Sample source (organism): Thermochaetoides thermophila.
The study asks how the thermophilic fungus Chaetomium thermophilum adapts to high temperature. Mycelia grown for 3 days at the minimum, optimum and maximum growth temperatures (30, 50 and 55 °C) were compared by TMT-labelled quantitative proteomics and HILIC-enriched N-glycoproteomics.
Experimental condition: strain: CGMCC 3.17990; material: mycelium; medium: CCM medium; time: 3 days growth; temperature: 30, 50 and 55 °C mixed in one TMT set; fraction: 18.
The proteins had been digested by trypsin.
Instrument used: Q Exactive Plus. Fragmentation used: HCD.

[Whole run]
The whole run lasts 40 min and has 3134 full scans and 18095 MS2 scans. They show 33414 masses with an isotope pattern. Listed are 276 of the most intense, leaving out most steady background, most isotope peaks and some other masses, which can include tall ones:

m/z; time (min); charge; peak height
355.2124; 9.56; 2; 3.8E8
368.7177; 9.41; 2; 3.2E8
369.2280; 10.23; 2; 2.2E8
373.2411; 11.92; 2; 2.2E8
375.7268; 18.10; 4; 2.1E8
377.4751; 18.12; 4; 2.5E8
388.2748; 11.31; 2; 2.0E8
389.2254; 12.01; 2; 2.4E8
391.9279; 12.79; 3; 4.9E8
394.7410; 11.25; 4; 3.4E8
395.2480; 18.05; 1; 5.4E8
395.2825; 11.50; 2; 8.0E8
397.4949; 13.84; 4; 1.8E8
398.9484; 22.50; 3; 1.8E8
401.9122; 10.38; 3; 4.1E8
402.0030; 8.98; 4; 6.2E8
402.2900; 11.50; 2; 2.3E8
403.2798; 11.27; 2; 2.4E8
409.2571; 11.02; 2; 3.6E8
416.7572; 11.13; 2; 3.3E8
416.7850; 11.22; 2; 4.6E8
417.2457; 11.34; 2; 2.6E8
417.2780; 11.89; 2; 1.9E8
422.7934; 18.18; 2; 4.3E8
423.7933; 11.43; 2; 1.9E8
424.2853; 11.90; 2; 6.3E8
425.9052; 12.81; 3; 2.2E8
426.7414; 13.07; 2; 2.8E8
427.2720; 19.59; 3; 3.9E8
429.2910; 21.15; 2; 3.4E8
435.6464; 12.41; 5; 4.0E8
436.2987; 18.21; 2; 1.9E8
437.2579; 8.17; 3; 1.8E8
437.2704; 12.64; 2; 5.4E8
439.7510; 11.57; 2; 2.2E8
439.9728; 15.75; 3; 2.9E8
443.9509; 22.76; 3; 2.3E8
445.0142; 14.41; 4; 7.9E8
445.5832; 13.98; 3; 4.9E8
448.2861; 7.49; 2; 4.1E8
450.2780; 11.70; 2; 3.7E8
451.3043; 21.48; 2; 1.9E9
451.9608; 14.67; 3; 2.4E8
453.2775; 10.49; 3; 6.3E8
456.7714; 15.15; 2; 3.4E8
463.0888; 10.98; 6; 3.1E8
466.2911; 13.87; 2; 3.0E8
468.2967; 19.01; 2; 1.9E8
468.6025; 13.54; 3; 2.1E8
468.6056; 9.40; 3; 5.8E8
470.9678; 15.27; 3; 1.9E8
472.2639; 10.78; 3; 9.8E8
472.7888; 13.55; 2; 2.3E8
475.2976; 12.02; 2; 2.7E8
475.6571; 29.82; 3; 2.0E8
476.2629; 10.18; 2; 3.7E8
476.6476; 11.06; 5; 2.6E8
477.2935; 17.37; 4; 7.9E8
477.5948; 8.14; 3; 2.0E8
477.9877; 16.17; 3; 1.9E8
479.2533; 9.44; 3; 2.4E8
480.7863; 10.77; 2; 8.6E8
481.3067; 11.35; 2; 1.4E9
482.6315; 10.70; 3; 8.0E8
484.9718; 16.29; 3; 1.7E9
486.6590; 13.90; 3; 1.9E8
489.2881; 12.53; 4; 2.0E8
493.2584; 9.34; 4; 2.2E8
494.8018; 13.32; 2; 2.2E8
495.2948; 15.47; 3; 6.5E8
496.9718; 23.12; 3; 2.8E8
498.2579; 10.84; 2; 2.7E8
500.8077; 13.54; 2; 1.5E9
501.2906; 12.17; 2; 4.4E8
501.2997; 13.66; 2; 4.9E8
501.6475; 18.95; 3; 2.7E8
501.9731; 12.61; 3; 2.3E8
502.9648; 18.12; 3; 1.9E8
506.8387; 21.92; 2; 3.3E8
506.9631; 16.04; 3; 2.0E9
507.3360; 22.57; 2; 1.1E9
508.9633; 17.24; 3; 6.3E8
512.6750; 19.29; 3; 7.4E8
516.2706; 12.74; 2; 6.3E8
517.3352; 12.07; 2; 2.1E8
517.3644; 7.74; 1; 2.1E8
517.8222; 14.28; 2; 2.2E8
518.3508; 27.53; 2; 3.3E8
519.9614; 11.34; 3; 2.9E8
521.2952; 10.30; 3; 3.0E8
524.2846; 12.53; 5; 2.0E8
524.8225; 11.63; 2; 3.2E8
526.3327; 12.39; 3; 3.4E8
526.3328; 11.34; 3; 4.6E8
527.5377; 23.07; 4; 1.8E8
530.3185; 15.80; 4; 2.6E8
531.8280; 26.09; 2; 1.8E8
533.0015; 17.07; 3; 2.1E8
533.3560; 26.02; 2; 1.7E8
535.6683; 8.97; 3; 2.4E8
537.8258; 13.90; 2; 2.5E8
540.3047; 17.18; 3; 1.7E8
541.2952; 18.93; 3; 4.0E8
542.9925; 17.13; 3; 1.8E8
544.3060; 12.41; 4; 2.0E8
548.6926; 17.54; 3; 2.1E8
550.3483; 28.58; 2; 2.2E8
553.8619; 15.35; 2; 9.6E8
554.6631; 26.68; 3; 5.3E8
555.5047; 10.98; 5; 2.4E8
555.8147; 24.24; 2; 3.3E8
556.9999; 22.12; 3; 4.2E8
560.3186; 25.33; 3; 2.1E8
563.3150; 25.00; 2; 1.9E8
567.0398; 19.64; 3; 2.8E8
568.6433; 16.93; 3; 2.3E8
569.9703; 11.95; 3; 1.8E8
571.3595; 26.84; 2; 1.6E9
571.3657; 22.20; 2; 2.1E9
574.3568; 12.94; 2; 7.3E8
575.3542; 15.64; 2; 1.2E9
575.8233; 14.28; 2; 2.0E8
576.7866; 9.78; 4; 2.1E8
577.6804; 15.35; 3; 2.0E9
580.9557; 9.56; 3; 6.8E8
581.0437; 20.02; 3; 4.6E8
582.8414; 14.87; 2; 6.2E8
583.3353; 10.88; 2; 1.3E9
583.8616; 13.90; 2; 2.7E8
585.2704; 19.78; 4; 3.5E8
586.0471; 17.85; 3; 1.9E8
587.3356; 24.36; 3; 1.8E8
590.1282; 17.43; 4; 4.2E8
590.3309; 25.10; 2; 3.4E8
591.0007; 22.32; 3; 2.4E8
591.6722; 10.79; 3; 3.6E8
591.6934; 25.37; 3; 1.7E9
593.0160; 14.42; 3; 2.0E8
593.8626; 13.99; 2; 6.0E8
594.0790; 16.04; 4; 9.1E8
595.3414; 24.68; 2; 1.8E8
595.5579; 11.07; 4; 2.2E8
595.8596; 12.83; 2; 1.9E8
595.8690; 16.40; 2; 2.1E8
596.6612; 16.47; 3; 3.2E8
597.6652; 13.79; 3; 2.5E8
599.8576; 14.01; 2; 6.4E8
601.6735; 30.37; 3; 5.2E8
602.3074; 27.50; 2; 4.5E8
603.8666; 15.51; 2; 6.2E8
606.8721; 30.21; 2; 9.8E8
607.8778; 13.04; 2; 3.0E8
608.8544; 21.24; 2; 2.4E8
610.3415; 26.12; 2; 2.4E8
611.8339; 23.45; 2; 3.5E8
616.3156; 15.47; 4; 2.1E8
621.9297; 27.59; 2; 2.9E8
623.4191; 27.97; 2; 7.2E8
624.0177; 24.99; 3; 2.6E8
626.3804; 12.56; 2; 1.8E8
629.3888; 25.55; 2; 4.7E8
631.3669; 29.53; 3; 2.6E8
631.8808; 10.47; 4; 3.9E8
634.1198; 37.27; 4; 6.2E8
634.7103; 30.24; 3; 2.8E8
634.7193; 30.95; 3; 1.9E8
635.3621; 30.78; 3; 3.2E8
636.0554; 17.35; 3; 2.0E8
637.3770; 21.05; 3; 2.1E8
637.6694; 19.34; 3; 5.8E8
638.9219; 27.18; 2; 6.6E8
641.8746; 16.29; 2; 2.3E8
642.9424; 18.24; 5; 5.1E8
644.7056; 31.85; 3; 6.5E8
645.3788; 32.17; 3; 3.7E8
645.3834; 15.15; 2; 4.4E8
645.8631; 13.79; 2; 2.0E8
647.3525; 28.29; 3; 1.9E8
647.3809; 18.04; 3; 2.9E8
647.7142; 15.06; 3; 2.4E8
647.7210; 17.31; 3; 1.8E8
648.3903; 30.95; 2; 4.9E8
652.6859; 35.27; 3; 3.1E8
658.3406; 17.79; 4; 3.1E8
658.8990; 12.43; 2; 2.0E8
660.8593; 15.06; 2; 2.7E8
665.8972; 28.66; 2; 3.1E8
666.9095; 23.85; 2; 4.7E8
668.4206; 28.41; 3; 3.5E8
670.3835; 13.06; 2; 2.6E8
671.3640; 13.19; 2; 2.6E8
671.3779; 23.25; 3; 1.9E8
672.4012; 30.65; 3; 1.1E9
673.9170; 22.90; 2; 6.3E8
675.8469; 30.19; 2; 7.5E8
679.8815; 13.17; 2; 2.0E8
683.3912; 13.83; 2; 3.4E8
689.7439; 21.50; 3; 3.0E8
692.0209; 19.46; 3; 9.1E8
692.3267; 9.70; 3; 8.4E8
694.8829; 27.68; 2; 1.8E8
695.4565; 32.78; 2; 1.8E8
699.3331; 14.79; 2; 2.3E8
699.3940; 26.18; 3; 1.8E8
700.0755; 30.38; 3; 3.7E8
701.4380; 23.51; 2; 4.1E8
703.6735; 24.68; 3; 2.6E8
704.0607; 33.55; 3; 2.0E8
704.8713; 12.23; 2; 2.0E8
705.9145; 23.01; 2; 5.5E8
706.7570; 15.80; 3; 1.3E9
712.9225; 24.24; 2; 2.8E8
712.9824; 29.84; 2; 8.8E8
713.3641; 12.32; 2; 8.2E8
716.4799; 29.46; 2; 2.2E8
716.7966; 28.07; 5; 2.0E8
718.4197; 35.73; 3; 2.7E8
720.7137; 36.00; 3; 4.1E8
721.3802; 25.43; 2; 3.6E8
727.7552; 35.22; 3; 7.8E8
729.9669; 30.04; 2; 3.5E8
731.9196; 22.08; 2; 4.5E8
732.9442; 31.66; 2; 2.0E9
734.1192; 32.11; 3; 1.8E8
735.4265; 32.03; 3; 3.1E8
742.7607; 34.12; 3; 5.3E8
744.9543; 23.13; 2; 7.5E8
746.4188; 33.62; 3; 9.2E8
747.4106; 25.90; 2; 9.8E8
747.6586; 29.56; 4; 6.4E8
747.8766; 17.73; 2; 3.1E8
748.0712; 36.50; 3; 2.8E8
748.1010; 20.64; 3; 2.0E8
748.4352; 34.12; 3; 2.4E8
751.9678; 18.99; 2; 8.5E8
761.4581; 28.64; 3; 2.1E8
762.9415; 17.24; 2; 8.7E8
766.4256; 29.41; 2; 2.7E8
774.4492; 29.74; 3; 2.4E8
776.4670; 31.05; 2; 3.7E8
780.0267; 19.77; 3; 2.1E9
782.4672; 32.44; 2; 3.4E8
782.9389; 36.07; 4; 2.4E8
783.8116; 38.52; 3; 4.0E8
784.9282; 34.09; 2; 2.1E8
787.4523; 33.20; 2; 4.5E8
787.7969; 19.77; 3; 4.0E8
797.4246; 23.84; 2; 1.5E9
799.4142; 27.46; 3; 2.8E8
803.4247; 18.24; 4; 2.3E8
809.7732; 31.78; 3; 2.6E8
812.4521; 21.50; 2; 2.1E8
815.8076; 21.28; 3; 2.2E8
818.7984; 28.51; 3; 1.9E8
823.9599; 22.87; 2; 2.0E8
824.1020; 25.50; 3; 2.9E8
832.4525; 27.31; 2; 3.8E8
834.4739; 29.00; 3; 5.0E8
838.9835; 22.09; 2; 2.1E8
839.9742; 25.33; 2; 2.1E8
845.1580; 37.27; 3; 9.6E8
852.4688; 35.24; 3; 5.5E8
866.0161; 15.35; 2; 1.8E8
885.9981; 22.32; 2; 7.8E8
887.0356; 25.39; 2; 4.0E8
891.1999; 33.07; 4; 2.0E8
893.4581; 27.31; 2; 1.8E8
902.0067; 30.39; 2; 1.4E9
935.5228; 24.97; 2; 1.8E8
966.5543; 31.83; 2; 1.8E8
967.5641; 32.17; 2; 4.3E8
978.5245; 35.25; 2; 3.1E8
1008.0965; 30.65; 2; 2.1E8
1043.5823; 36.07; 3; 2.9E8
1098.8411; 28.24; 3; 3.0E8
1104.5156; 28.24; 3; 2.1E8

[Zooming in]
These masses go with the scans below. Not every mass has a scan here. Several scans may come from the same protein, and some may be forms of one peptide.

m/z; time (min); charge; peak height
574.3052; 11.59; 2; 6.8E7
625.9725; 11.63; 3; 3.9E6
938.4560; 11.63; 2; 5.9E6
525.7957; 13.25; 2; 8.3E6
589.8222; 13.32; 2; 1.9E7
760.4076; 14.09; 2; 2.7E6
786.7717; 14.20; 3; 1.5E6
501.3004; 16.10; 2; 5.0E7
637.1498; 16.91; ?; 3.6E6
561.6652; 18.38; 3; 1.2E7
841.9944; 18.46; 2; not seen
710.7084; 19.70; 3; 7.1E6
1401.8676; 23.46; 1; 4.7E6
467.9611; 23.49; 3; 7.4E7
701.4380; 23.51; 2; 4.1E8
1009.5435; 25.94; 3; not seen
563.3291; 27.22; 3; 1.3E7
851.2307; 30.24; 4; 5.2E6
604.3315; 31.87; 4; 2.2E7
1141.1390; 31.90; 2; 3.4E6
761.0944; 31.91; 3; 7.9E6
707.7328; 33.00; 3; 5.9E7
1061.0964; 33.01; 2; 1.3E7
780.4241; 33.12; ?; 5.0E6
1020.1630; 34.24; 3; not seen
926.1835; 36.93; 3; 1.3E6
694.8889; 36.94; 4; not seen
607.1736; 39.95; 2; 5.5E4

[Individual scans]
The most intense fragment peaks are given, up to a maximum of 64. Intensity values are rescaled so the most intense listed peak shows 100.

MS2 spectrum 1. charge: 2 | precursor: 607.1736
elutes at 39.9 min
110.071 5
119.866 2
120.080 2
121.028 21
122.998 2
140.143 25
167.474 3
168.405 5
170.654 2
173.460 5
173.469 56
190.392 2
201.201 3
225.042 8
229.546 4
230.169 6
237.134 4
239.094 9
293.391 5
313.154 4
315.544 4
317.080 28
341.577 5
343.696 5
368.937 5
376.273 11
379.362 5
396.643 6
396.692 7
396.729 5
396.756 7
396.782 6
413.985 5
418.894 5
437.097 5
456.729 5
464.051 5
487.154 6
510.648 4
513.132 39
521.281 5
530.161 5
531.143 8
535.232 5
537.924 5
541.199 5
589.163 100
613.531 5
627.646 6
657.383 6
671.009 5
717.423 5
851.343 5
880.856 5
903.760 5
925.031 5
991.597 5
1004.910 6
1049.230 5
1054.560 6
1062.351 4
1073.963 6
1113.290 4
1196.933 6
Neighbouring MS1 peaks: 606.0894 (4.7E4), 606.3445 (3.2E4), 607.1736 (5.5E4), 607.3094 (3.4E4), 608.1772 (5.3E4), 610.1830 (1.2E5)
Labelled peaks: none made
Assignment: unidentified

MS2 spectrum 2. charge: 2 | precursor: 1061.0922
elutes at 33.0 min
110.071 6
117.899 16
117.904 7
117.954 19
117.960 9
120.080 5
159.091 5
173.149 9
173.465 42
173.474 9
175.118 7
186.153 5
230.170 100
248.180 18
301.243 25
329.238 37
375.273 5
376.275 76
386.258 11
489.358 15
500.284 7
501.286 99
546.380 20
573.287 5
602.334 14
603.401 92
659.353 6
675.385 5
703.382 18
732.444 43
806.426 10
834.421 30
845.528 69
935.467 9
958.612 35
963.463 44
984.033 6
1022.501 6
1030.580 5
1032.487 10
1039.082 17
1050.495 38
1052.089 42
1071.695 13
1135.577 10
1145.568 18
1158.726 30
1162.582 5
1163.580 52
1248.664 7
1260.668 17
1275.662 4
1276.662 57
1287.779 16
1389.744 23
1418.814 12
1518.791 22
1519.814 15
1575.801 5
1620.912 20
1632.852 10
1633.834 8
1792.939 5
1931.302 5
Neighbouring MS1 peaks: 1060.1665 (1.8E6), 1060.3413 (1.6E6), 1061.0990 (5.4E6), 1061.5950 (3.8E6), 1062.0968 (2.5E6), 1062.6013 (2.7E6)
Labelled peaks:
- 230.170: tag ion
- 301.243: a(1)
- 329.238: b(1)
- 376.275: y(1)
- 386.258: b(2)
- 489.358: y(2)
- 501.286: b(3)
- 546.380: y(3)
- 602.334: b(4)
- 603.401: y(4)
- 675.385: a(5)
- 703.382: b(5)
- 732.444: y(5)
- 806.426: a(6)
- 834.421: b(6)
- 845.528: y(6)
- 935.467: a(7)
- 958.612: y(7)
- 963.463: b(7)
- 1022.501: a(8)
- 1032.487: b(8)-H2O
- 1050.495: b(8)
- 1052.089: p-H2O^2
- 1071.695: y(8)
- 1135.577: a(9)
- 1145.568: b(9)-H2O
- 1158.726: y(9)
- 1163.580: b(9)
- 1248.664: a(10)
- 1276.662: b(10)
- 1287.779: y(10)
- 1389.744: b(11)
- 1418.814: y(11)
- 1518.791: b(12)
- 1575.801: b(13)
- 1620.912: y(13)
- 1792.939: y(15)
Assignment: (+229.16)-VGDTTMESLILEGGIK(+229.16), probability 99%
Protein: Rhodanese-like domain-containing protein (CTHT_0064090, G0SEK7, Chaetomium thermophilum)

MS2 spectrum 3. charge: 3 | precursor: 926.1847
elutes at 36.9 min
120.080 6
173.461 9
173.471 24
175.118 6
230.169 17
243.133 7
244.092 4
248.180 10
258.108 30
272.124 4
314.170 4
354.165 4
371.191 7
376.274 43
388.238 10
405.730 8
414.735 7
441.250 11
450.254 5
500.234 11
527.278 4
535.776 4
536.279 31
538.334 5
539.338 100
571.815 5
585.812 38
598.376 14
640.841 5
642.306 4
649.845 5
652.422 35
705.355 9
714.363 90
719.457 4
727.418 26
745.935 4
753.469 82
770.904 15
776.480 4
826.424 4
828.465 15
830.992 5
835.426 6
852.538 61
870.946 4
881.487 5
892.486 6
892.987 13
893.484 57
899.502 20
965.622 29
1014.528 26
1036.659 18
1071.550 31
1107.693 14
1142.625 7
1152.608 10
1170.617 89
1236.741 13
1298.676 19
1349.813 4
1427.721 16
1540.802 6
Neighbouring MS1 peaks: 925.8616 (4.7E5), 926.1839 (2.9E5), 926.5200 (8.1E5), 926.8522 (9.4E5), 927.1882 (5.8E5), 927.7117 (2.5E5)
Labelled peaks:
- 230.169: tag ion
- 243.133: int. IE
- 244.092: int. ADG
- 258.108: int. QE
- 272.124: int. DGV
- 314.170: int. IEA
- 371.191: int. QEI
- 376.274: y(1)
- 388.238: b(2)
- 500.234: int. QEIE
- 539.338: y(2)
- 598.376: b(4)
- 652.422: y(3)
- 727.418: b(5)
- 753.469: y(4)
- 828.465: b(6)
- 852.538: y(5)
- 881.487: b(7)-H2O
- 899.502: b(7)
- 965.622: y(6)
- 1014.528: b(8)
- 1036.659: y(7)
- 1071.550: b(9)
- 1107.693: y(8)
- 1142.625: a(10)
- 1152.608: b(10)-H2O
- 1170.617: b(10)
- 1236.741: y(9)
- 1298.676: b(11)
- 1349.813: y(10)
- 1427.721: b(12)
- 1540.802: b(13)
Assignment: (+229.16)-SAPIETADGVQEIEAALVTLYK(+229.16), probability 99%
Protein: Putative exocyst complex component sec3 protein (CTHT_0043330, G0S8T7, Chaetomium thermophilum)

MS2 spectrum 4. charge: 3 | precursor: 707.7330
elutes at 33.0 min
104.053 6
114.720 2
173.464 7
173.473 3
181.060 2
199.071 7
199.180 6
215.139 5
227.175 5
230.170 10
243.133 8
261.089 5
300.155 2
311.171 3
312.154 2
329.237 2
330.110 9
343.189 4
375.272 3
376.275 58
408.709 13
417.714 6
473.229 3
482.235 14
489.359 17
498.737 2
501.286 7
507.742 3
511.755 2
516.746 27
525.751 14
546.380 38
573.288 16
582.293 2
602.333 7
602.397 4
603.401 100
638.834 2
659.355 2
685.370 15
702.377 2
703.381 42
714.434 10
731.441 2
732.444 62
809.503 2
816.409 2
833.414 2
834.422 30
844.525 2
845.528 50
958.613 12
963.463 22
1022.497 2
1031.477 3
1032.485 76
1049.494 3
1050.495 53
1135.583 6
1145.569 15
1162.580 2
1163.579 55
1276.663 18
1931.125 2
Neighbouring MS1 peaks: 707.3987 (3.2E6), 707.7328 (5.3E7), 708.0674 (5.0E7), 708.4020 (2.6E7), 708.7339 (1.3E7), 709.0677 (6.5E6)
Same neutral mass as scan 2, at another charge and at about the same time. The peaks in common include that scan's b(10), y(1), y(2), y(3), y(4), y(5), y(6) and y(7).
Labelled peaks:
- 104.053: immonium M
- 199.180: int. LI-CO
- 215.139: int. LE-CO
- 227.175: int. LI
- 230.170: tag ion
- 243.133: int. LE
- 261.089: int. ME
- 300.155: int. LEG
- 329.237: b(1)
- 376.275: y(1)
- 489.359: y(2)
- 501.286: b(3)
- 546.380: y(3)
- 602.333: b(4)
- 603.401: y(4)
- 685.370: b(5)-H2O
- 703.381: b(5)
- 714.434: y(5)-H2O
- 732.444: y(5)
- 816.409: b(6)-H2O
- 834.422: b(6)
- 845.528: y(6)
- 958.613: y(7)
- 963.463: b(7)
- 1022.497: a(8)
- 1032.485: b(8)-H2O
- 1050.495: b(8)
- 1135.583: a(9)
- 1145.569: b(9)-H2O
- 1163.579: b(9)
- 1276.663: b(10)
Assignment: (+229.16)-VGDTTMESLILEGGIK(+229.16), probability 99%
Protein: Rhodanese-like domain-containing protein (CTHT_0064090, G0SEK7, Chaetomium thermophilum)

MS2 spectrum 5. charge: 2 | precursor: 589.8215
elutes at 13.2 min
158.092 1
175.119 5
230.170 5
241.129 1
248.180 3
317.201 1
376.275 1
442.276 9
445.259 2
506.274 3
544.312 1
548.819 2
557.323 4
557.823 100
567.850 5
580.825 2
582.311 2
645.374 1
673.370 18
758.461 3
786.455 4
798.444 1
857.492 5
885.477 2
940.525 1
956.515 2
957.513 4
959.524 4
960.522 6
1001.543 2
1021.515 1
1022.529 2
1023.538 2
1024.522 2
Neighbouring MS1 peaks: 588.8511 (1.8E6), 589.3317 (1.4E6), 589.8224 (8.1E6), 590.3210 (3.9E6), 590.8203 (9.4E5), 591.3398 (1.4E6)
Labelled peaks:
- 158.092: y(1)-NH3
- 175.119: y(1)
- 230.170: tag ion
- 317.201: b(1)
- 442.276: y(4)-CH4SO
- 445.259: b(2)
- 506.274: y(4)
- 557.823: p-CH4SO^2
- 645.374: a(4)
- 673.370: b(4)
- 758.461: a(5)
- 786.455: b(5)
- 798.444: y(7)-CH4SO
- 857.492: b(6)
- 940.525: b(7)-CH4SO
Assignment: (+229.16)-SQIDIAM(+15.99)R, probability 99%
Protein: UV excision repair protein RAD23 (CTHT_0025730, G0S673, Chaetomium thermophilum)

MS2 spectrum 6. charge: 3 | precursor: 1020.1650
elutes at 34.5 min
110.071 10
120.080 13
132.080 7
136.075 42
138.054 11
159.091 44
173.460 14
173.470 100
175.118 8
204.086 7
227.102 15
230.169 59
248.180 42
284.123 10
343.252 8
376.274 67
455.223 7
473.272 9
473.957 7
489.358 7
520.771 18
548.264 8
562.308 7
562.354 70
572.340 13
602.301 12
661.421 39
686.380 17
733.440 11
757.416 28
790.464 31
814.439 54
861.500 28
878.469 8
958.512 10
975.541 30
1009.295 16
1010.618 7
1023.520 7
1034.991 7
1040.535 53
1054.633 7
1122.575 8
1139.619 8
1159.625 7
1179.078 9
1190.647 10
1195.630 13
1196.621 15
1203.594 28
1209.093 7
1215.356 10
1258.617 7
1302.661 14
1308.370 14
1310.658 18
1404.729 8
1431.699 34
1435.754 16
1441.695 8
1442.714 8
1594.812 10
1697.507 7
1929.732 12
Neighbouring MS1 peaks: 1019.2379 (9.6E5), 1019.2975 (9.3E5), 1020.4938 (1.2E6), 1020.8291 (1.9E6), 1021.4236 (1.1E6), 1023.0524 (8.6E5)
Labelled peaks:
- 136.075: immonium Y
- 159.091: immonium W
- 227.102: int. PE
- 230.169: tag ion
- 284.123: int. GPE
- 376.274: y(1)
- 473.272: b(2)
- 562.354: y(2)
- 572.340: b(3)
- 661.421: y(3)
- 686.380: b(4)
- 757.416: b(5)
- 790.464: y(4)
- 814.439: b(6)
- 861.500: y(5)
- 958.512: y(6)-NH3
- 975.541: y(6)
- 1040.535: b(8)
- 1195.630: y(8)
- 1203.594: b(9)
- 1302.661: b(10)
- 1310.658: y(9)
- 1431.699: b(11)
- 1441.695: y(10)
Assignment: (+229.16)-GWVNAGPEYVEWMDGYNAEVWK(+229.16), probability 99%
Protein: Rhodanese-like domain-containing protein (CTHT_0064090, G0SEK7, Chaetomium thermophilum)

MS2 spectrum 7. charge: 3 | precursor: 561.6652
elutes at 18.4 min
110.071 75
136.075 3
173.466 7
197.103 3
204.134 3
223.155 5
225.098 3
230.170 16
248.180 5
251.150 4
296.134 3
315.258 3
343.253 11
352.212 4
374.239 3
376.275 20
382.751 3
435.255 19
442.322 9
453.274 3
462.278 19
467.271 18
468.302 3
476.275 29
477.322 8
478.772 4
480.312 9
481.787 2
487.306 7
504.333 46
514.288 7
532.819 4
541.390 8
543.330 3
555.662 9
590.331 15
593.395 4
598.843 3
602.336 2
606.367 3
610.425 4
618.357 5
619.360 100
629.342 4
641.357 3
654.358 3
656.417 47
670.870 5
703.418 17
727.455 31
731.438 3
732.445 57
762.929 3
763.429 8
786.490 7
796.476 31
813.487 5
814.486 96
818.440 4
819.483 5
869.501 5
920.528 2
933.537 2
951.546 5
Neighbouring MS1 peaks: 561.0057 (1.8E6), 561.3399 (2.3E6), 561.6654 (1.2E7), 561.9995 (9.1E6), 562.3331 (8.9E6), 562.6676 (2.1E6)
Labelled peaks:
- 110.071: immonium H
- 197.103: int. SH-CO
- 223.155: int. HI-CO
- 225.098: int. SH
- 230.170: tag ion
- 251.150: int. HI
- 296.134: int. ASH
- 315.258: a(1)
- 343.253: b(1)
- 376.275: y(1)
- 435.255: y(5)^2
- 442.322: b(2)
- 467.271: b(7)-H2O^2
- 476.275: b(7)^2
- 478.772: y(6)^2
- 487.306: y(2)-NH3
- 504.333: y(2)
- 514.288: y(7)^2
- 532.819: b(8)^2
- 541.390: b(3)
- 555.662: p-H2O^3
- 590.331: b(9)^2
- 602.336: y(3)-NH3
- 619.360: y(3)
- 654.358: b(10)^2
- 656.417: b(4)
- 670.870: y(10)^2
- 727.455: b(5)
- 732.445: y(4)
- 786.490: a(6)
- 796.476: b(6)-H2O
- 814.486: b(6)
- 869.501: y(5)
- 933.537: b(7)-H2O
- 951.546: b(7)
Assignment: (+229.16)-IVVDASHIDQK(+229.16), probability 99%
Protein: Protein CMS1 (CSM1, G0S1B3, Chaetomium thermophilum)

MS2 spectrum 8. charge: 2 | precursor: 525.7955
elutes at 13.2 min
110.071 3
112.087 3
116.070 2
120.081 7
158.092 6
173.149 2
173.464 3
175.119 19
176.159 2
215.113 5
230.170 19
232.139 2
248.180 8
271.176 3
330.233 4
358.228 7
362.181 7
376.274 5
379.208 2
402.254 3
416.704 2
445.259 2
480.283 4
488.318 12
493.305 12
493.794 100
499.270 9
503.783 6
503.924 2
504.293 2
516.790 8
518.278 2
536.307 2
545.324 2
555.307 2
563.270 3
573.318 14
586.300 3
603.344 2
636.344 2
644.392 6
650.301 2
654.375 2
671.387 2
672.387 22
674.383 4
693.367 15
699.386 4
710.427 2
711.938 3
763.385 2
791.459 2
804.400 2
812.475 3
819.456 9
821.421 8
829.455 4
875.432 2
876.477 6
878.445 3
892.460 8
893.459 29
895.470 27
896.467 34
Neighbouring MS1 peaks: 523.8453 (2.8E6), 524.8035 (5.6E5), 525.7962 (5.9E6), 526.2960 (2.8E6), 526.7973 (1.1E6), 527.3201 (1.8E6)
Labelled peaks:
- 112.087: immonium R-NH3
- 120.081: immonium F
- 158.092: y(1)-NH3
- 175.119: y(1)
- 215.113: y(2)-NH3
- 230.170: tag ion
- 232.139: y(2)
- 330.233: a(1)
- 358.228: b(1)
- 362.181: y(3)-NH3
- 379.208: y(3)
- 516.790: p-H2O^2
- 545.324: a(4)
- 555.307: b(4)-H2O
- 573.318: b(4)
- 636.344: y(6)
- 644.392: a(5)
- 654.375: b(5)-H2O
- 672.387: b(5)
- 693.367: y(7)
- 791.459: a(6)
- 819.456: b(6)
- 876.477: b(7)
Assignment: (+229.16)-QGGTVFGR, probability 99%
Protein: Ribosomal RNA-processing protein 43 (CTHT_0014300, G0S1P1, Chaetomium thermophilum)

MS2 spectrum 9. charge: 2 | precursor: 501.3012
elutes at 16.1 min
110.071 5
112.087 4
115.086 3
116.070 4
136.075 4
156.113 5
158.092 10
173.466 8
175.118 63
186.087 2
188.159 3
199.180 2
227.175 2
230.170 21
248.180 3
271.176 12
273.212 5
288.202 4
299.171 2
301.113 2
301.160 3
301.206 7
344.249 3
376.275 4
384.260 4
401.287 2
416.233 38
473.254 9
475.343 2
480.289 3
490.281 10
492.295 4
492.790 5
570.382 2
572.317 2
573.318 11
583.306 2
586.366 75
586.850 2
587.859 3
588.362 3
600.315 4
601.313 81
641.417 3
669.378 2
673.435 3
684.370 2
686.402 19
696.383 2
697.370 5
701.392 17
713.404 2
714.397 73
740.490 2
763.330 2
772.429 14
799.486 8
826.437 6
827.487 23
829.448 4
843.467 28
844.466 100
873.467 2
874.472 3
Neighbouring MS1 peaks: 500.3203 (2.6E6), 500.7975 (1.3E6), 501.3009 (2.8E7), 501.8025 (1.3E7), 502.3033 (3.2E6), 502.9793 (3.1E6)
Labelled peaks:
- 112.087: immonium R-NH3
- 158.092: y(1)-NH3
- 175.118: y(1)
- 186.087: int. GQ
- 199.180: int. LL-CO
- 227.175: int. LL
- 230.170: tag ion
- 271.176: y(2)-NH3
- 273.212: a(1)
- 288.202: y(2)
- 299.171: int. GQL
- 301.113: int. N(+0.98)GQ
- 301.206: b(1)
- 384.260: y(3)-NH3
- 401.287: y(3)
- 416.233: b(2)
- 473.254: b(3)
- 492.295: p-H2O^2
- 492.790: p-NH3^2
- 573.318: a(4)
- 583.306: b(4)-H2O
- 586.366: y(5)
- 601.313: b(4)
- 684.370: y(6)-NH3
- 686.402: a(5)
- 696.383: b(5)-H2O
- 697.370: b(5)-NH3
- 701.392: y(6)
- 714.397: b(5)
- 799.486: a(6)
- 827.487: b(6)
Assignment: (+229.16)-AN(+0.98)GQLLR, probability 99%
Protein: Beta-xylanase (CTHT_0050050, G0SBF1, Chaetomium thermophilum)

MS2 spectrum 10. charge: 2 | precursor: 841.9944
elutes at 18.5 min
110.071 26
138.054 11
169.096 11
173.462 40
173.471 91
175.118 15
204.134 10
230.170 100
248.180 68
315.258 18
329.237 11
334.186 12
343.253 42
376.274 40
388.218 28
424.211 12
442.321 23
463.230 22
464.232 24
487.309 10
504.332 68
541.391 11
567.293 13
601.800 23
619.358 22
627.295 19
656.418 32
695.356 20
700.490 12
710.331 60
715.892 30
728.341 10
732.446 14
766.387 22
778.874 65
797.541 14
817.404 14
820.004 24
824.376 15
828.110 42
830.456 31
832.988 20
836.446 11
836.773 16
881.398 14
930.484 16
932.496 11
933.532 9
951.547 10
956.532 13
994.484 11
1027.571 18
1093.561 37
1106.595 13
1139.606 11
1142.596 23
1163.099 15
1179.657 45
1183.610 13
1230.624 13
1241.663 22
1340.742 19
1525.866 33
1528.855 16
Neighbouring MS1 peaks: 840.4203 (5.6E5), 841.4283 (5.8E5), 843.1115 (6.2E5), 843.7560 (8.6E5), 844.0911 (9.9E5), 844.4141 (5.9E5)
Same neutral mass as scan 7, at another charge and at about the same time. Recurring here: scan 7's b(2), b(3), b(4), b(7), y(1), y(2), y(3) and y(4).
Labelled peaks:
- 110.071: immonium H
- 230.170: tag ion
- 315.258: a(1)
- 343.253: b(1)
- 376.274: y(1)
- 442.321: b(2)
- 487.309: y(2)-NH3
- 504.332: y(2)
- 541.391: b(3)
- 619.358: y(3)
- 656.418: b(4)
- 732.446: y(4)
- 832.988: p-H2O^2
- 933.532: b(7)-H2O
- 951.547: b(7)
- 956.532: y(6)
- 1027.571: y(7)
- 1142.596: y(8)
- 1179.657: b(9)
- 1241.663: y(9)
- 1340.742: y(10)
Assignment: (+229.16)-IVVDASHIDQK(+229.16), probability 99%
Protein: Protein CMS1 (CSM1, G0S1B3, Chaetomium thermophilum)

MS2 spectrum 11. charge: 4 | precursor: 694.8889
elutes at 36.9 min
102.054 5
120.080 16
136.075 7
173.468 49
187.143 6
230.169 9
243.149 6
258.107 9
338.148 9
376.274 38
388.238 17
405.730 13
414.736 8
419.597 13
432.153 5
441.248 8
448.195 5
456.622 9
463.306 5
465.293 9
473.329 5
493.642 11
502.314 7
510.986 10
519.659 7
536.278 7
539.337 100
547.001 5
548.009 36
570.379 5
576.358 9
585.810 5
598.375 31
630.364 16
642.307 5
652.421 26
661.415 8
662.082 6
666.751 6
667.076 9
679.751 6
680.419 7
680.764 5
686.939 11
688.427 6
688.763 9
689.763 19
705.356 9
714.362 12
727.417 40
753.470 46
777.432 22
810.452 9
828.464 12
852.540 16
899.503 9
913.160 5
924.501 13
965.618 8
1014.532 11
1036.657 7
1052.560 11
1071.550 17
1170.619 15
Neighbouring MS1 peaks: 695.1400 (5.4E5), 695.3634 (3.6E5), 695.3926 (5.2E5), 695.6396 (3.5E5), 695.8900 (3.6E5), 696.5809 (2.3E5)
Same neutral mass as scan 3, in a different charge state and at about the same time. The peaks in common include that scan's b(10), y(1), y(2), y(3), y(4), y(5), y(6) and y(7).
Labelled peaks:
- 102.054: immonium E
- 136.075: immonium Y
- 230.169: tag ion
- 258.107: int. QE
- 376.274: y(1)
- 388.238: b(2)
- 539.337: y(2)
- 570.379: a(4)
- 598.375: b(4)
- 652.421: y(3)
- 727.417: b(5)
- 753.470: y(4)
- 810.452: b(6)-H2O
- 828.464: b(6)
- 852.540: y(5)
- 899.503: b(7)
- 965.618: y(6)
- 1014.532: b(8)
- 1036.657: y(7)
- 1071.550: b(9)
- 1170.619: b(10)
Assignment: (+229.16)-SAPIETADGVQEIEAALVTLYK(+229.16), probability 99%
Protein: Putative exocyst complex component sec3 protein (CTHT_0043330, G0S8T7, Chaetomium thermophilum)

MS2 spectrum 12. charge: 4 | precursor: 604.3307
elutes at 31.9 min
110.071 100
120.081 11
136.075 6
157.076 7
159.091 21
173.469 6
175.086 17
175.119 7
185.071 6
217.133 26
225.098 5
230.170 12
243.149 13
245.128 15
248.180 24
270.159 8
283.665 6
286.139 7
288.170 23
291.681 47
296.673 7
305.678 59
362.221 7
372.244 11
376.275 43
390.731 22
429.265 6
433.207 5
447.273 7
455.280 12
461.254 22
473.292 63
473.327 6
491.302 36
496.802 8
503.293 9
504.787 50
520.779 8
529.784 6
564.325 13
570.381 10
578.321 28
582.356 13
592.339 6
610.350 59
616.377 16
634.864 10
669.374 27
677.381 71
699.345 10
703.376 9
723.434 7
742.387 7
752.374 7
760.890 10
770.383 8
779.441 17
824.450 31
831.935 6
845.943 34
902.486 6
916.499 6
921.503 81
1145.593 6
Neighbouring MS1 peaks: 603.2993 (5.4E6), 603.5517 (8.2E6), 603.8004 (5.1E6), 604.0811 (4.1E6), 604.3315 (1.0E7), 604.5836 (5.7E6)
Labelled peaks:
- 110.071: immonium H
- 120.081: immonium F
- 159.091: immonium W
- 217.133: int. PF-CO
- 225.098: int. SH
- 230.170: tag ion
- 245.128: int. PF
- 286.139: int. GLD
- 296.673: b(4)-H2O^2
- 305.678: b(4)^2
- 362.221: b(5)^2
- 372.244: b(2)
- 376.275: y(1)
- 390.731: b(6)^2
- 433.207: int. GLDF
- 447.273: b(7)^2
- 455.280: b(3)-H2O
- 461.254: y(5)^2
- 473.292: b(3)
- 491.302: y(2)
- 504.787: b(8)^2
- 520.779: y(6)-H2O^2
- 529.784: y(6)^2
- 578.321: b(9)^2
- 582.356: a(4)
- 592.339: b(4)-H2O
- 610.350: b(4)
- 634.864: b(10)^2
- 669.374: b(11)-H2O^2
- 677.381: y(3)
- 703.376: y(9)^2
- 723.434: b(5)
- 752.374: y(10)-NH3^2
- 760.890: y(10)^2
- 824.450: y(4)
- 845.943: y(12)^2
- 902.486: y(13)^2
- 921.503: y(5)
- 1145.593: y(7)
Assignment: (+229.16)-AATHIGLDFLSHPFWDK(+229.16) as its M+1 isotope, probability 99%
Protein: Pre-mRNA-processing factor 39 (CTHT_0054140, G0SBM8, Chaetomium thermophilum)

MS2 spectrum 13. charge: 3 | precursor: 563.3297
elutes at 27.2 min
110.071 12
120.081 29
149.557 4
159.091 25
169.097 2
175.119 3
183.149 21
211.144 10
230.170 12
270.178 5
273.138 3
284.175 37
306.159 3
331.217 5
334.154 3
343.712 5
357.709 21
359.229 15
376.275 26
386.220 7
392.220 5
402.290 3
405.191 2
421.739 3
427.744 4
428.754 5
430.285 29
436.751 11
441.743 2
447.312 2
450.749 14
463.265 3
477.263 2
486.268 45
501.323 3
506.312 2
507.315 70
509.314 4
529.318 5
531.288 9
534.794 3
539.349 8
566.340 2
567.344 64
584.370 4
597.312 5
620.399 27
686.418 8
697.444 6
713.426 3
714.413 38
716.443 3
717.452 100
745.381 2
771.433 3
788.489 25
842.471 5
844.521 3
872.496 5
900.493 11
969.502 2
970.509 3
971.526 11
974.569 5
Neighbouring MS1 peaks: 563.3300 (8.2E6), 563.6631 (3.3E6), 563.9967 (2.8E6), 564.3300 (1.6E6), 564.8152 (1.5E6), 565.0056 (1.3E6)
Labelled peaks:
- 110.071: immonium H
- 120.081: immonium F
- 159.091: immonium W
- 169.097: int. AP
- 183.149: int. PI-CO
- 211.144: int. PI
- 230.170: tag ion
- 284.175: b(3)^2
- 306.159: int. FW-CO
- 331.217: b(1)
- 334.154: int. FW
- 357.709: b(4)^2
- 359.229: y(4)^2
- 376.275: y(1)
- 402.290: a(2)
- 405.191: int. FWA
- 430.285: b(2)
- 441.743: b(5)-H2O^2
- 450.749: b(5)^2
- 477.263: b(6)-H2O^2
- 486.268: b(6)^2
- 507.315: y(2)
- 534.794: b(7)^2
- 539.349: a(3)
- 567.344: b(3)
- 620.399: y(3)
- 686.418: a(4)
- 714.413: b(4)
- 717.452: y(4)
- 788.489: y(5)
- 872.496: a(5)
- 900.493: b(5)
- 971.526: b(6)
- 974.569: y(6)
Assignment: (+229.16)-TVHFWAPIMK(+229.16), probability 99%
Protein: Mitochondrial pyruvate carrier (CTHT_0014330, G0S1P4, Chaetomium thermophilum)

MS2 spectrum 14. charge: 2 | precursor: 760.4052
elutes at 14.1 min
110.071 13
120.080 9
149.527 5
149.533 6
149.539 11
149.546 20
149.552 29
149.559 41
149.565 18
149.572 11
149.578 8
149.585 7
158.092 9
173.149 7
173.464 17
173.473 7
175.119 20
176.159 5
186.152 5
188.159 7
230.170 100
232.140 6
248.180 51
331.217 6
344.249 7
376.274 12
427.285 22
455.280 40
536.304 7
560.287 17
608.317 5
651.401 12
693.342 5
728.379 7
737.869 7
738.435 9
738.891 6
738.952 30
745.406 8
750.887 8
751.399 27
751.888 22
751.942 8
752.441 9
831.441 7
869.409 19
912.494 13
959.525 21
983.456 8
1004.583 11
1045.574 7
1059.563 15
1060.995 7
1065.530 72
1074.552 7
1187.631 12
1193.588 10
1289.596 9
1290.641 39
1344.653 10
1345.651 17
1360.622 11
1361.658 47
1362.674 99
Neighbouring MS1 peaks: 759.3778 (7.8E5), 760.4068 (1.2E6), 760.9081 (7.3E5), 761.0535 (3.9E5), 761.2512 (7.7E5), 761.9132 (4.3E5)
Labelled peaks:
- 158.092: y(1)-NH3
- 175.119: y(1)
- 230.170: tag ion
- 232.140: y(2)
- 560.287: b(3)
- 751.399: p-NH3^2
- 831.441: b(6)
- 959.525: y(11)
- 1074.552: y(12)
Assignment: (+229.16)-SQDSIAAAGGSIGR as its M+1 isotope, probability 70%
Protein: Putative exocyst complex component sec3 protein (CTHT_0043330, G0S8T7, Chaetomium thermophilum), if the peptide is right

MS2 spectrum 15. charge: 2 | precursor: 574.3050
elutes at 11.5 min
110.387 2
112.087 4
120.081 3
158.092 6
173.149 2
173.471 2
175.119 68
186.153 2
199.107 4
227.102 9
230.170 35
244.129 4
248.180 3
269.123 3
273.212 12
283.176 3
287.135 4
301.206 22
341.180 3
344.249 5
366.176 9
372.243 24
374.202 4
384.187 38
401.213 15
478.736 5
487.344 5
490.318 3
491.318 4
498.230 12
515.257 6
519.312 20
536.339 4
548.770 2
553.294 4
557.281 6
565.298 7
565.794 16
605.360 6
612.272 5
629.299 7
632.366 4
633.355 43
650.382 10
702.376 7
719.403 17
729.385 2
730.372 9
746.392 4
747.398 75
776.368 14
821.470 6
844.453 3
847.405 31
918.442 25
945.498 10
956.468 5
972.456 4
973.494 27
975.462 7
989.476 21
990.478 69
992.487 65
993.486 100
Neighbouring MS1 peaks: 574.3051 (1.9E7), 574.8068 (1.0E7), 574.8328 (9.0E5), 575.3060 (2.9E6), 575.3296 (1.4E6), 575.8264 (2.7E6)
Labelled peaks:
- 112.087: immonium R-NH3
- 120.081: immonium F
- 158.092: y(1)-NH3
- 175.119: y(1)
- 199.107: int. PE-CO
- 227.102: int. PE
- 230.170: tag ion
- 273.212: a(1)
- 287.135: y(2)-NH3
- 301.206: b(1)
- 344.249: a(2)
- 372.243: b(2)
- 384.187: y(3)-NH3
- 401.213: y(3)
- 491.318: a(3)
- 498.230: y(4)-NH3
- 515.257: y(4)
- 519.312: b(3)
- 565.298: p-H2O^2
- 565.794: p-NH3^2
- 605.360: a(4)
- 612.272: y(5)-NH3
- 629.299: y(5)
- 633.355: b(4)
- 719.403: a(5)
- 729.385: b(5)-H2O
- 730.372: b(5)-NH3
- 747.398: b(5)
- 776.368: y(6)
- 844.453: b(6)
- 847.405: y(7)
- 945.498: a(7)
- 956.468: b(7)-NH3
- 973.494: b(7)
Assignment: (+229.16)-AAFNNPER, probability 99%
Protein: UV excision repair protein RAD23 (CTHT_0025730, G0S673, Chaetomium thermophilum)

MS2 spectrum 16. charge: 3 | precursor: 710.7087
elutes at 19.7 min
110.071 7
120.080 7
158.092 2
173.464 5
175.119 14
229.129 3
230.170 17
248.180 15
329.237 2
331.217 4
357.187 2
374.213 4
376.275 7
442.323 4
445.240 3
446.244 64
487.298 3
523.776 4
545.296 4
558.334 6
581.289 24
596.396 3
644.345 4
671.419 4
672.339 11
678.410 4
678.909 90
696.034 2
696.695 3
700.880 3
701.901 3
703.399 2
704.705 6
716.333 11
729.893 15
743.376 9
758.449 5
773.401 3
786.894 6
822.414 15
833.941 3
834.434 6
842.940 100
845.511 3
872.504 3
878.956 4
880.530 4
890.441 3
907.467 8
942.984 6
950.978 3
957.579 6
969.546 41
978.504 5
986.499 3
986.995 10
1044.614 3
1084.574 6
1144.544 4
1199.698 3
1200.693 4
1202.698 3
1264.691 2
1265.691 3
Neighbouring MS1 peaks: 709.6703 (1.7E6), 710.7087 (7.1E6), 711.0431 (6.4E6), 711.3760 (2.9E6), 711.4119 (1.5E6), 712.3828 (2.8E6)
Labelled peaks:
- 120.080: immonium F
- 158.092: y(1)-NH3
- 175.119: y(1)
- 229.129: y(2)-NH3
- 230.170: tag ion
- 331.217: b(1)
- 357.187: y(4)-NH3
- 374.213: y(4)
- 446.244: b(2)
- 487.298: y(5)
- 523.776: b(7)^2
- 558.334: y(6)
- 581.289: b(8)^2
- 644.345: a(4)
- 671.419: y(7)
- 672.339: b(4)
- 704.705: p-H2O^3
- 716.333: int. PEAFRD
- 729.893: y(14)^2
- 743.376: b(5)
- 758.449: y(8)
- 786.894: b(12)^2
- 822.414: b(13)^2
- 833.941: y(16)-H2O^2
- 834.434: y(16)-NH3^2
- 842.940: y(16)^2
- 878.956: b(14)^2
- 890.441: b(6)
- 907.467: b(15)^2
- 942.984: b(16)^2
- 969.546: y(10)
- 978.504: b(17)^2
- 1084.574: y(11)
- 1144.544: b(8)-NH3
Assignment: (+229.16)-TDPEAFRDPNSLAIGAAR, probability 99%
Protein: UV excision repair protein RAD23 (CTHT_0025730, G0S673, Chaetomium thermophilum)

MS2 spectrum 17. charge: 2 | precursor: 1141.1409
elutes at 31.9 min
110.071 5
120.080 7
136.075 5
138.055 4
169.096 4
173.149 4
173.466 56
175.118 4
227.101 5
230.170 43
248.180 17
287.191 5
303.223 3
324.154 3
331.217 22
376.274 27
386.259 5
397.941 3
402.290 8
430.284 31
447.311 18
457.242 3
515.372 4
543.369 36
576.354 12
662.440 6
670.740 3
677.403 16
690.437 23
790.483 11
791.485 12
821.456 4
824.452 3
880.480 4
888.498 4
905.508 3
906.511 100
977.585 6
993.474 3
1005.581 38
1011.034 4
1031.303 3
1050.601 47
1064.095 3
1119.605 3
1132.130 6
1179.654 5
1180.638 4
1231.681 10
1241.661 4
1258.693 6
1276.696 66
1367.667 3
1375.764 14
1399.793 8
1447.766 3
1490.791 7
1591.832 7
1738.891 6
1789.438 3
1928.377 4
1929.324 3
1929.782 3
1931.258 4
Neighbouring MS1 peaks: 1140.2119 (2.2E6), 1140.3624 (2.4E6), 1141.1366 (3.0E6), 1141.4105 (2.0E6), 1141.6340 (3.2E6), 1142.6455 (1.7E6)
Labelled peaks:
- 120.080: immonium F
- 136.075: immonium Y
- 227.101: int. PE
- 230.170: tag ion
- 303.223: a(1)
- 324.154: int. PEP
- 331.217: b(1)
- 376.274: y(1)
- 402.290: a(2)
- 430.284: b(2)
- 447.311: y(2)
- 515.372: a(3)
- 543.369: b(3)
- 576.354: y(3)
- 662.440: a(4)
- 677.403: y(4)
- 690.437: b(4)
- 790.483: y(5)
- 791.485: b(5)
- 888.498: b(6)-H2O
- 906.511: b(6)
- 977.585: a(7)
- 1005.581: b(7)
- 1050.601: y(7)
- 1132.130: p-H2O^2
- 1231.681: b(9)
- 1258.693: y(9)-H2O
- 1276.696: y(9)
- 1375.764: y(10)
- 1490.791: y(11)
- 1591.832: y(12)
- 1738.891: y(13)
Assignment: (+229.16)-TVLFTDVPEPYLTEAK(+229.16), probability 99%
Protein: Putative phosphate metabolism protein (CTHT_0037950, G0S887, Chaetomium thermophilum)

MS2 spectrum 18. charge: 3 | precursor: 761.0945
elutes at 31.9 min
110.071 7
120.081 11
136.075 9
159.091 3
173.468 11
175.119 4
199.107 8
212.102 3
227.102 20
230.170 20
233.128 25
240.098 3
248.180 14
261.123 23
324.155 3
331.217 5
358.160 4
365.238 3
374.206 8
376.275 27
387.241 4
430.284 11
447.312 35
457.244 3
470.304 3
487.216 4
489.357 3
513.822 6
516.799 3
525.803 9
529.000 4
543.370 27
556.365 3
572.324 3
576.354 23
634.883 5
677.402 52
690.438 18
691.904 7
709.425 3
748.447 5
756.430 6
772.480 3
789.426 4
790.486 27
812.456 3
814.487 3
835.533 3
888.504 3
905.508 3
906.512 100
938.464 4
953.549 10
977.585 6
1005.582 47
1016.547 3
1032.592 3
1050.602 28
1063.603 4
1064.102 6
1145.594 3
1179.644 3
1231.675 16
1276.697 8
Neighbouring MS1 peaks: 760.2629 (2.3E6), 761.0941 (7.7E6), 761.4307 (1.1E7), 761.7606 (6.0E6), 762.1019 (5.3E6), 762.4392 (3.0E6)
The same neutral mass as scan 17, in a different charge state and at about the same time. Recurring here: that scan's b(9), y(1), y(2), y(3), y(4), y(5), y(7) and y(9).
Labelled peaks:
- 120.081: immonium F
- 136.075: immonium Y
- 199.107: int. PE-CO
- 227.102: int. PE
- 230.170: tag ion
- 233.128: int. PY-CO
- 261.123: int. PY
- 324.155: int. PEP
- 331.217: b(1)
- 374.206: int. PYL
- 376.275: y(1)
- 430.284: b(2)
- 447.312: y(2)
- 487.216: int. PEPY
- 516.799: y(7)-H2O^2
- 525.803: y(7)^2
- 543.370: b(3)
- 576.354: y(3)
- 677.402: y(4)
- 690.438: b(4)
- 772.480: y(5)-H2O
- 790.486: y(5)
- 888.504: b(6)-H2O
- 906.512: b(6)
- 953.549: y(6)
- 977.585: a(7)
- 1005.582: b(7)
- 1032.592: y(7)-H2O
- 1050.602: y(7)
- 1179.644: y(8)
- 1231.675: b(9)
- 1276.697: y(9)
Assignment: (+229.16)-TVLFTDVPEPYLTEAK(+229.16), probability 99%
Protein: Putative phosphate metabolism protein (CTHT_0037950, G0S887, Chaetomium thermophilum)

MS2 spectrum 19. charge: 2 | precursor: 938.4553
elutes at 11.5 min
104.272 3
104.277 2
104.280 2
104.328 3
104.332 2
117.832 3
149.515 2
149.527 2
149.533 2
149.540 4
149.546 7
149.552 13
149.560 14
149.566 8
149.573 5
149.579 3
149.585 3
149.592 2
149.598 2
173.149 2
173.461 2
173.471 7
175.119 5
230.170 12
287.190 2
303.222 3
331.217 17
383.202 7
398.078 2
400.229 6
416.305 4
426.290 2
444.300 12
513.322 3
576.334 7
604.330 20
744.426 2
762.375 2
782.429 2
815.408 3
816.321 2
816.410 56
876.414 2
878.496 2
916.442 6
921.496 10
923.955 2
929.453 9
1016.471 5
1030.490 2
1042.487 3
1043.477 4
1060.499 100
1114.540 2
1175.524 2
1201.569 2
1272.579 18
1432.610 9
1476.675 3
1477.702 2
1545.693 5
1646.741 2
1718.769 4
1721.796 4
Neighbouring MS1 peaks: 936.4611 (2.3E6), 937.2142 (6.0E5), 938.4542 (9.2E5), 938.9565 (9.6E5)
Labelled peaks:
- 175.119: y(1)
- 230.170: tag ion
- 303.222: a(1)
- 331.217: b(1)
- 383.202: y(3)-NH3
- 400.229: y(3)
- 416.305: a(2)
- 426.290: b(2)-H2O
- 444.300: b(2)
- 576.334: a(3)
- 604.330: b(3)
- 762.375: y(7)
- 816.410: b(5)
- 876.414: y(8)
- 929.453: p-H2O^2
- 1042.487: y(10)-H2O
- 1043.477: y(10)-NH3
- 1060.499: y(10)
- 1114.540: b(8)
- 1175.524: y(11)
- 1201.569: b(9)
- 1272.579: y(12)
- 1432.610: y(13)
- 1476.675: b(12)
- 1545.693: y(14)
Assignment: (+229.16)-TLC(+57.02)PDPSNSSSTPQR, probability 99%
Protein: Ribosomal RNA-processing protein 43 (CTHT_0014300, G0S1P1, Chaetomium thermophilum)

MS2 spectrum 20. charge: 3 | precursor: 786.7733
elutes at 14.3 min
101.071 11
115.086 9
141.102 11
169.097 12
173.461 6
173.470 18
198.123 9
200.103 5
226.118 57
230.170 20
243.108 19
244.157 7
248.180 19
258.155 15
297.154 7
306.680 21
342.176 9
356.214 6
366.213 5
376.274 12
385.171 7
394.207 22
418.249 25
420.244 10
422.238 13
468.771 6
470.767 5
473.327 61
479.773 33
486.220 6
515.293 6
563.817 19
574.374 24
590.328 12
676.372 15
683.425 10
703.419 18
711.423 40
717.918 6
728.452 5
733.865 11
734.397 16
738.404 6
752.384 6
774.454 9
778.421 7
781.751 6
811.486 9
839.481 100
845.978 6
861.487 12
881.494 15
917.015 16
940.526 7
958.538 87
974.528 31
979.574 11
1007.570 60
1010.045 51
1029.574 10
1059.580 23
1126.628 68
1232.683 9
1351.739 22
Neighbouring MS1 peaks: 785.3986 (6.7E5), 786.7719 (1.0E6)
Labelled peaks:
- 101.071: immonium Q
- 141.102: int. PA-CO
- 169.097: int. PA
- 198.123: int. QP-CO
- 226.118: int. QP
- 230.170: tag ion
- 297.154: int. QPA
- 376.274: y(1)
- 385.171: int. PSAE
- 394.207: int. QPAP
- 418.249: b(2)
- 422.238: y(6)-H2O^2
- 470.767: y(7)-H2O^2
- 473.327: y(2)
- 479.773: y(7)^2
- 486.220: int. PSAET
- 563.817: y(9)^2
- 574.374: y(3)
- 590.328: int. PPVQPA
- 676.372: y(11)^2
- 683.425: a(5)
- 703.419: y(4)
- 711.423: b(5)
- 774.454: y(5)
- 811.486: a(6)
- 839.481: b(6)
- 861.487: y(6)
- 940.526: y(7)-H2O
- 958.538: y(7)
- 979.574: a(8)
- 1007.570: b(8)
- 1029.574: y(8)
- 1126.628: y(9)
- 1232.683: b(10)
- 1351.739: y(11)
Assignment: (+229.16)-STPPVQPAPQPAPSAETPK(+229.16), probability 99%
Protein: Putative exocyst complex component sec3 protein (CTHT_0043330, G0S8T7, Chaetomium thermophilum)

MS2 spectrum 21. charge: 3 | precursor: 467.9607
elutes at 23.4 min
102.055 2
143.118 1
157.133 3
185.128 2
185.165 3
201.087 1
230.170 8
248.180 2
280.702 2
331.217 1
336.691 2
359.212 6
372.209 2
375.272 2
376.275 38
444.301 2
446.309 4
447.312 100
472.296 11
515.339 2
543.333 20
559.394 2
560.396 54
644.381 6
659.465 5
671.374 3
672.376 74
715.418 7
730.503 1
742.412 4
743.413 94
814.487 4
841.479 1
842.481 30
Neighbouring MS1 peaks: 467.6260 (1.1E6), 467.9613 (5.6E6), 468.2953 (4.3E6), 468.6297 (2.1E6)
Labelled peaks:
- 102.055: immonium E
- 157.133: int. LA-CO
- 185.128: int. LA
- 201.087: int. AE
- 230.170: tag ion
- 280.702: y(3)^2
- 331.217: a(1)
- 359.212: b(1)
- 376.275: y(1)
- 444.301: a(2)
- 447.312: y(2)
- 472.296: b(2)
- 515.339: a(3)
- 543.333: b(3)
- 560.396: y(3)
- 644.381: a(4)
- 659.465: y(4)
- 672.376: b(4)
- 715.418: a(5)
- 730.503: y(5)
- 743.413: b(5)
- 814.487: a(6)
- 842.481: b(6)
Assignment: (+229.16)-ELAEAVIAK(+229.16), probability 99%
Protein: ATP synthase subunit 4 (CTHT_0003360, G0RZL3, Chaetomium thermophilum)

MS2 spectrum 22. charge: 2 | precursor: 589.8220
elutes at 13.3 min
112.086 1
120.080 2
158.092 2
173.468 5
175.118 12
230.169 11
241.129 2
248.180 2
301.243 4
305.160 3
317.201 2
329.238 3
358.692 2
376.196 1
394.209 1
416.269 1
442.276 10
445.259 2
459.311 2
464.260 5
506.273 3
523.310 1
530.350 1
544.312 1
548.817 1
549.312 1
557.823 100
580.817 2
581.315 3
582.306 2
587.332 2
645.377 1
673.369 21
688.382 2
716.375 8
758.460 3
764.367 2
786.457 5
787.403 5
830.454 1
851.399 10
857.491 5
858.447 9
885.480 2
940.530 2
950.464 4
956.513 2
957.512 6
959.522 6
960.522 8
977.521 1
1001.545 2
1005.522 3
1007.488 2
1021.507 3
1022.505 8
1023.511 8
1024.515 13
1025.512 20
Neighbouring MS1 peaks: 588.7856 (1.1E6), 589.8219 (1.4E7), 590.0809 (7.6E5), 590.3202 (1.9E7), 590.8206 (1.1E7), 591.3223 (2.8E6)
The same precursor as scan 5 and at about the same time. Shared peaks include that scan's b(1), b(2), b(4), b(5), b(6), y(1) and y(4).
Labelled peaks:
- 112.086: immonium R-NH3
- 158.092: y(1)-NH3
- 175.118: y(1)
- 230.169: tag ion
- 317.201: b(1)
- 358.692: y(6)-H2O^2
- 442.276: y(4)-CH4SO
- 445.259: b(2)
- 506.273: y(4)
- 530.350: a(3)
- 557.823: p-CH4SO^2
- 580.817: p-H2O^2
- 645.377: a(4)
- 673.369: b(4)
- 716.375: y(6)-H2O
- 758.460: a(5)
- 786.457: b(5)
- 857.491: b(6)
- 940.530: b(7)-CH4SO
Assignment: (+229.16)-SQIDIAM(+15.99)R, probability 99%
Protein: UV excision repair protein RAD23 (CTHT_0025730, G0S673, Chaetomium thermophilum)

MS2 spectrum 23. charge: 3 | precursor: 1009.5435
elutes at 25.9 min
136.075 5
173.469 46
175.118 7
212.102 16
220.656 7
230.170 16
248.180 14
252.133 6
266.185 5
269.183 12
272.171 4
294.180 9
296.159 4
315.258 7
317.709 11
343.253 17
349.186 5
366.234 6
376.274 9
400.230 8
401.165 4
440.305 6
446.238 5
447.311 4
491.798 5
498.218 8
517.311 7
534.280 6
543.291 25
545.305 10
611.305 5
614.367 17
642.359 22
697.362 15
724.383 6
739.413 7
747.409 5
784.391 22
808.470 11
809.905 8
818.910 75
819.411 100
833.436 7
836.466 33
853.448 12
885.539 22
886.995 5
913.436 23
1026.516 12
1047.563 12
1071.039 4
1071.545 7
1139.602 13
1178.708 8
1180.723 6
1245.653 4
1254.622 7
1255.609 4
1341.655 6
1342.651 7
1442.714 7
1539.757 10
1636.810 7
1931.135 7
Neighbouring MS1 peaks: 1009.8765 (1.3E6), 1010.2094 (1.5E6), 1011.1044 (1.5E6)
Labelled peaks:
- 175.118: y(1)
- 230.170: tag ion
- 252.133: int. PPG
- 272.171: y(2)
- 294.180: int. PPV
- 296.159: int. PPT
- 315.258: a(1)
- 343.253: b(1)
- 349.186: y(6)^2
- 400.230: y(3)
- 401.165: int. PTSD
- 440.305: b(2)
- 446.238: int. PPPPG
- 498.218: int. PPTSD
- 543.291: int. PPPPPG
- 545.305: int. PPGPPV
- 611.305: int. PPTSDL
- 697.362: y(6)
- 784.391: y(7)
- 809.905: y(15)-H2O^2
- 818.910: y(15)^2
- 819.411: y(15)^2+i
- 885.539: b(7)
- 913.436: y(8)
- 1026.516: y(9)
- 1071.039: y(20)^2
- 1071.545: y(20)^2+i
- 1139.602: y(10)
- 1178.708: b(10)
- 1254.622: y(11)
- 1341.655: y(12)
- 1342.651: y(12)+i
- 1442.714: y(13)
- 1539.757: y(14)
- 1636.810: y(15)
Assignment: (+229.16)-IPPPPPGPPVPNPPTSDLIESPAEQPR as its M+1 isotope, probability 75% / (+229.16)-IPPPPPGPPVPN(+0.98)PPTSDLIESPAEQPR, probability 10%
A deamidated peptide is hard to tell from a heavier isotope of the unmodified one.
Protein: FCP1 homology domain-containing protein (CTHT_0056880, G0SCE0, Chaetomium thermophilum)

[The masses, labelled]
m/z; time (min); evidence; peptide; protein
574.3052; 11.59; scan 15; (+229.16)-AAFNNPER; UV excision repair protein RAD23 (G0S673)
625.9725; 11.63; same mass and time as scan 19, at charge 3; (+229.16)-TLC(+57.02)PDPSNSSSTPQR; Ribosomal RNA-processing protein 43 (G0S1P1)
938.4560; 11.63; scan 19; (+229.16)-TLC(+57.02)PDPSNSSSTPQR; Ribosomal RNA-processing protein 43 (G0S1P1)
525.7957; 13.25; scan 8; (+229.16)-QGGTVFGR; Ribosomal RNA-processing protein 43 (G0S1P1)
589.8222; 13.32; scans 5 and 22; (+229.16)-SQIDIAM(+15.99)R; UV excision repair protein RAD23 (G0S673)
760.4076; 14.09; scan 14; (+229.16)-SQDSIAAAGGSIGR as its M+1 isotope (uncertain); Putative exocyst complex component sec3 protein (G0S8T7), if the peptide is right
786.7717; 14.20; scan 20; (+229.16)-STPPVQPAPQPAPSAETPK(+229.16); Putative exocyst complex component sec3 protein (G0S8T7)
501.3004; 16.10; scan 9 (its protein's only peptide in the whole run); (+229.16)-AN(+0.98)GQLLR; Beta-xylanase (G0SBF1) (rests on one peptide)
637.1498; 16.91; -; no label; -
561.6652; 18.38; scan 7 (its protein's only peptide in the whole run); (+229.16)-IVVDASHIDQK(+229.16); CSM1 (rests on one peptide)
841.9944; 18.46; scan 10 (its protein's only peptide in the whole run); (+229.16)-IVVDASHIDQK(+229.16); CSM1 (rests on one peptide)
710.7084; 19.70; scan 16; (+229.16)-TDPEAFRDPNSLAIGAAR; UV excision repair protein RAD23 (G0S673)
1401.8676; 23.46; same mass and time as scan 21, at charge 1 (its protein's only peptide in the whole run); (+229.16)-ELAEAVIAK(+229.16); ATP synthase subunit 4 (G0RZL3) (rests on one peptide)
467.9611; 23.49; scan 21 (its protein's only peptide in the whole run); (+229.16)-ELAEAVIAK(+229.16); ATP synthase subunit 4 (G0RZL3) (rests on one peptide)
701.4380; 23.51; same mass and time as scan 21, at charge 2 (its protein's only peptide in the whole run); (+229.16)-ELAEAVIAK(+229.16); ATP synthase subunit 4 (G0RZL3) (rests on one peptide)
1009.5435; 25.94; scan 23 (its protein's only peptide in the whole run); (+229.16)-IPPPPPGPPVPNPPTSDLIESPAEQPR as its M+1 isotope (uncertain); FCP1 homology domain-containing protein (G0SCE0) (rests on one peptide)
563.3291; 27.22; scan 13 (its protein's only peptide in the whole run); (+229.16)-TVHFWAPIMK(+229.16); Mitochondrial pyruvate carrier (G0S1P4) (rests on one peptide)
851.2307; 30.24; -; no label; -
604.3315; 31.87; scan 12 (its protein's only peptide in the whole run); (+229.16)-AATHIGLDFLSHPFWDK(+229.16) as its M+1 isotope; Pre-mRNA-processing factor 39 (G0SBM8) (rests on one peptide)
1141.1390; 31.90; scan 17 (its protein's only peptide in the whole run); (+229.16)-TVLFTDVPEPYLTEAK(+229.16); Putative phosphate metabolism protein (G0S887) (rests on one peptide)
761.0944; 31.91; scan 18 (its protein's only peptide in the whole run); (+229.16)-TVLFTDVPEPYLTEAK(+229.16); Putative phosphate metabolism protein (G0S887) (rests on one peptide)
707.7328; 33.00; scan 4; (+229.16)-VGDTTMESLILEGGIK(+229.16); Rhodanese-like domain-containing protein (G0SEK7)
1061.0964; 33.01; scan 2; (+229.16)-VGDTTMESLILEGGIK(+229.16); Rhodanese-like domain-containing protein (G0SEK7)
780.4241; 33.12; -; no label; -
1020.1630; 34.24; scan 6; (+229.16)-GWVNAGPEYVEWMDGYNAEVWK(+229.16); Rhodanese-like domain-containing protein (G0SEK7)
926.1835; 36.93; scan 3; (+229.16)-SAPIETADGVQEIEAALVTLYK(+229.16); Putative exocyst complex component sec3 protein (G0S8T7)
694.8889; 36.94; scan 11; (+229.16)-SAPIETADGVQEIEAALVTLYK(+229.16); Putative exocyst complex component sec3 protein (G0S8T7)
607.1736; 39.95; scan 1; no label; -

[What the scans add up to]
- Scans 2, 4 and 6: 2 peptides of Rhodanese-like domain-containing protein (CTHT_0064090, G0SEK7, Chaetomium thermophilum). These scans cover residues 124-161 of its 167 residues.
- Scans 3, 11 and 20: 2 peptides of Putative exocyst complex component sec3 protein (CTHT_0043330, G0S8T7, Chaetomium thermophilum). These scans cover residues 442-460 and 752-773 of its 1438 residues. Scan 14 may belong here too.
- Scans 5, 15, 16 and 22: 3 peptides of UV excision repair protein RAD23 (CTHT_0025730, G0S673, Chaetomium thermophilum). These scans cover residues 131-148 and 163-178 of its 376 residues.
- Scans 8 and 19: 2 peptides of Ribosomal RNA-processing protein 43 (CTHT_0014300, G0S1P1, Chaetomium thermophilum). These scans cover residues 31-45 and 328-335 of its 357 residues.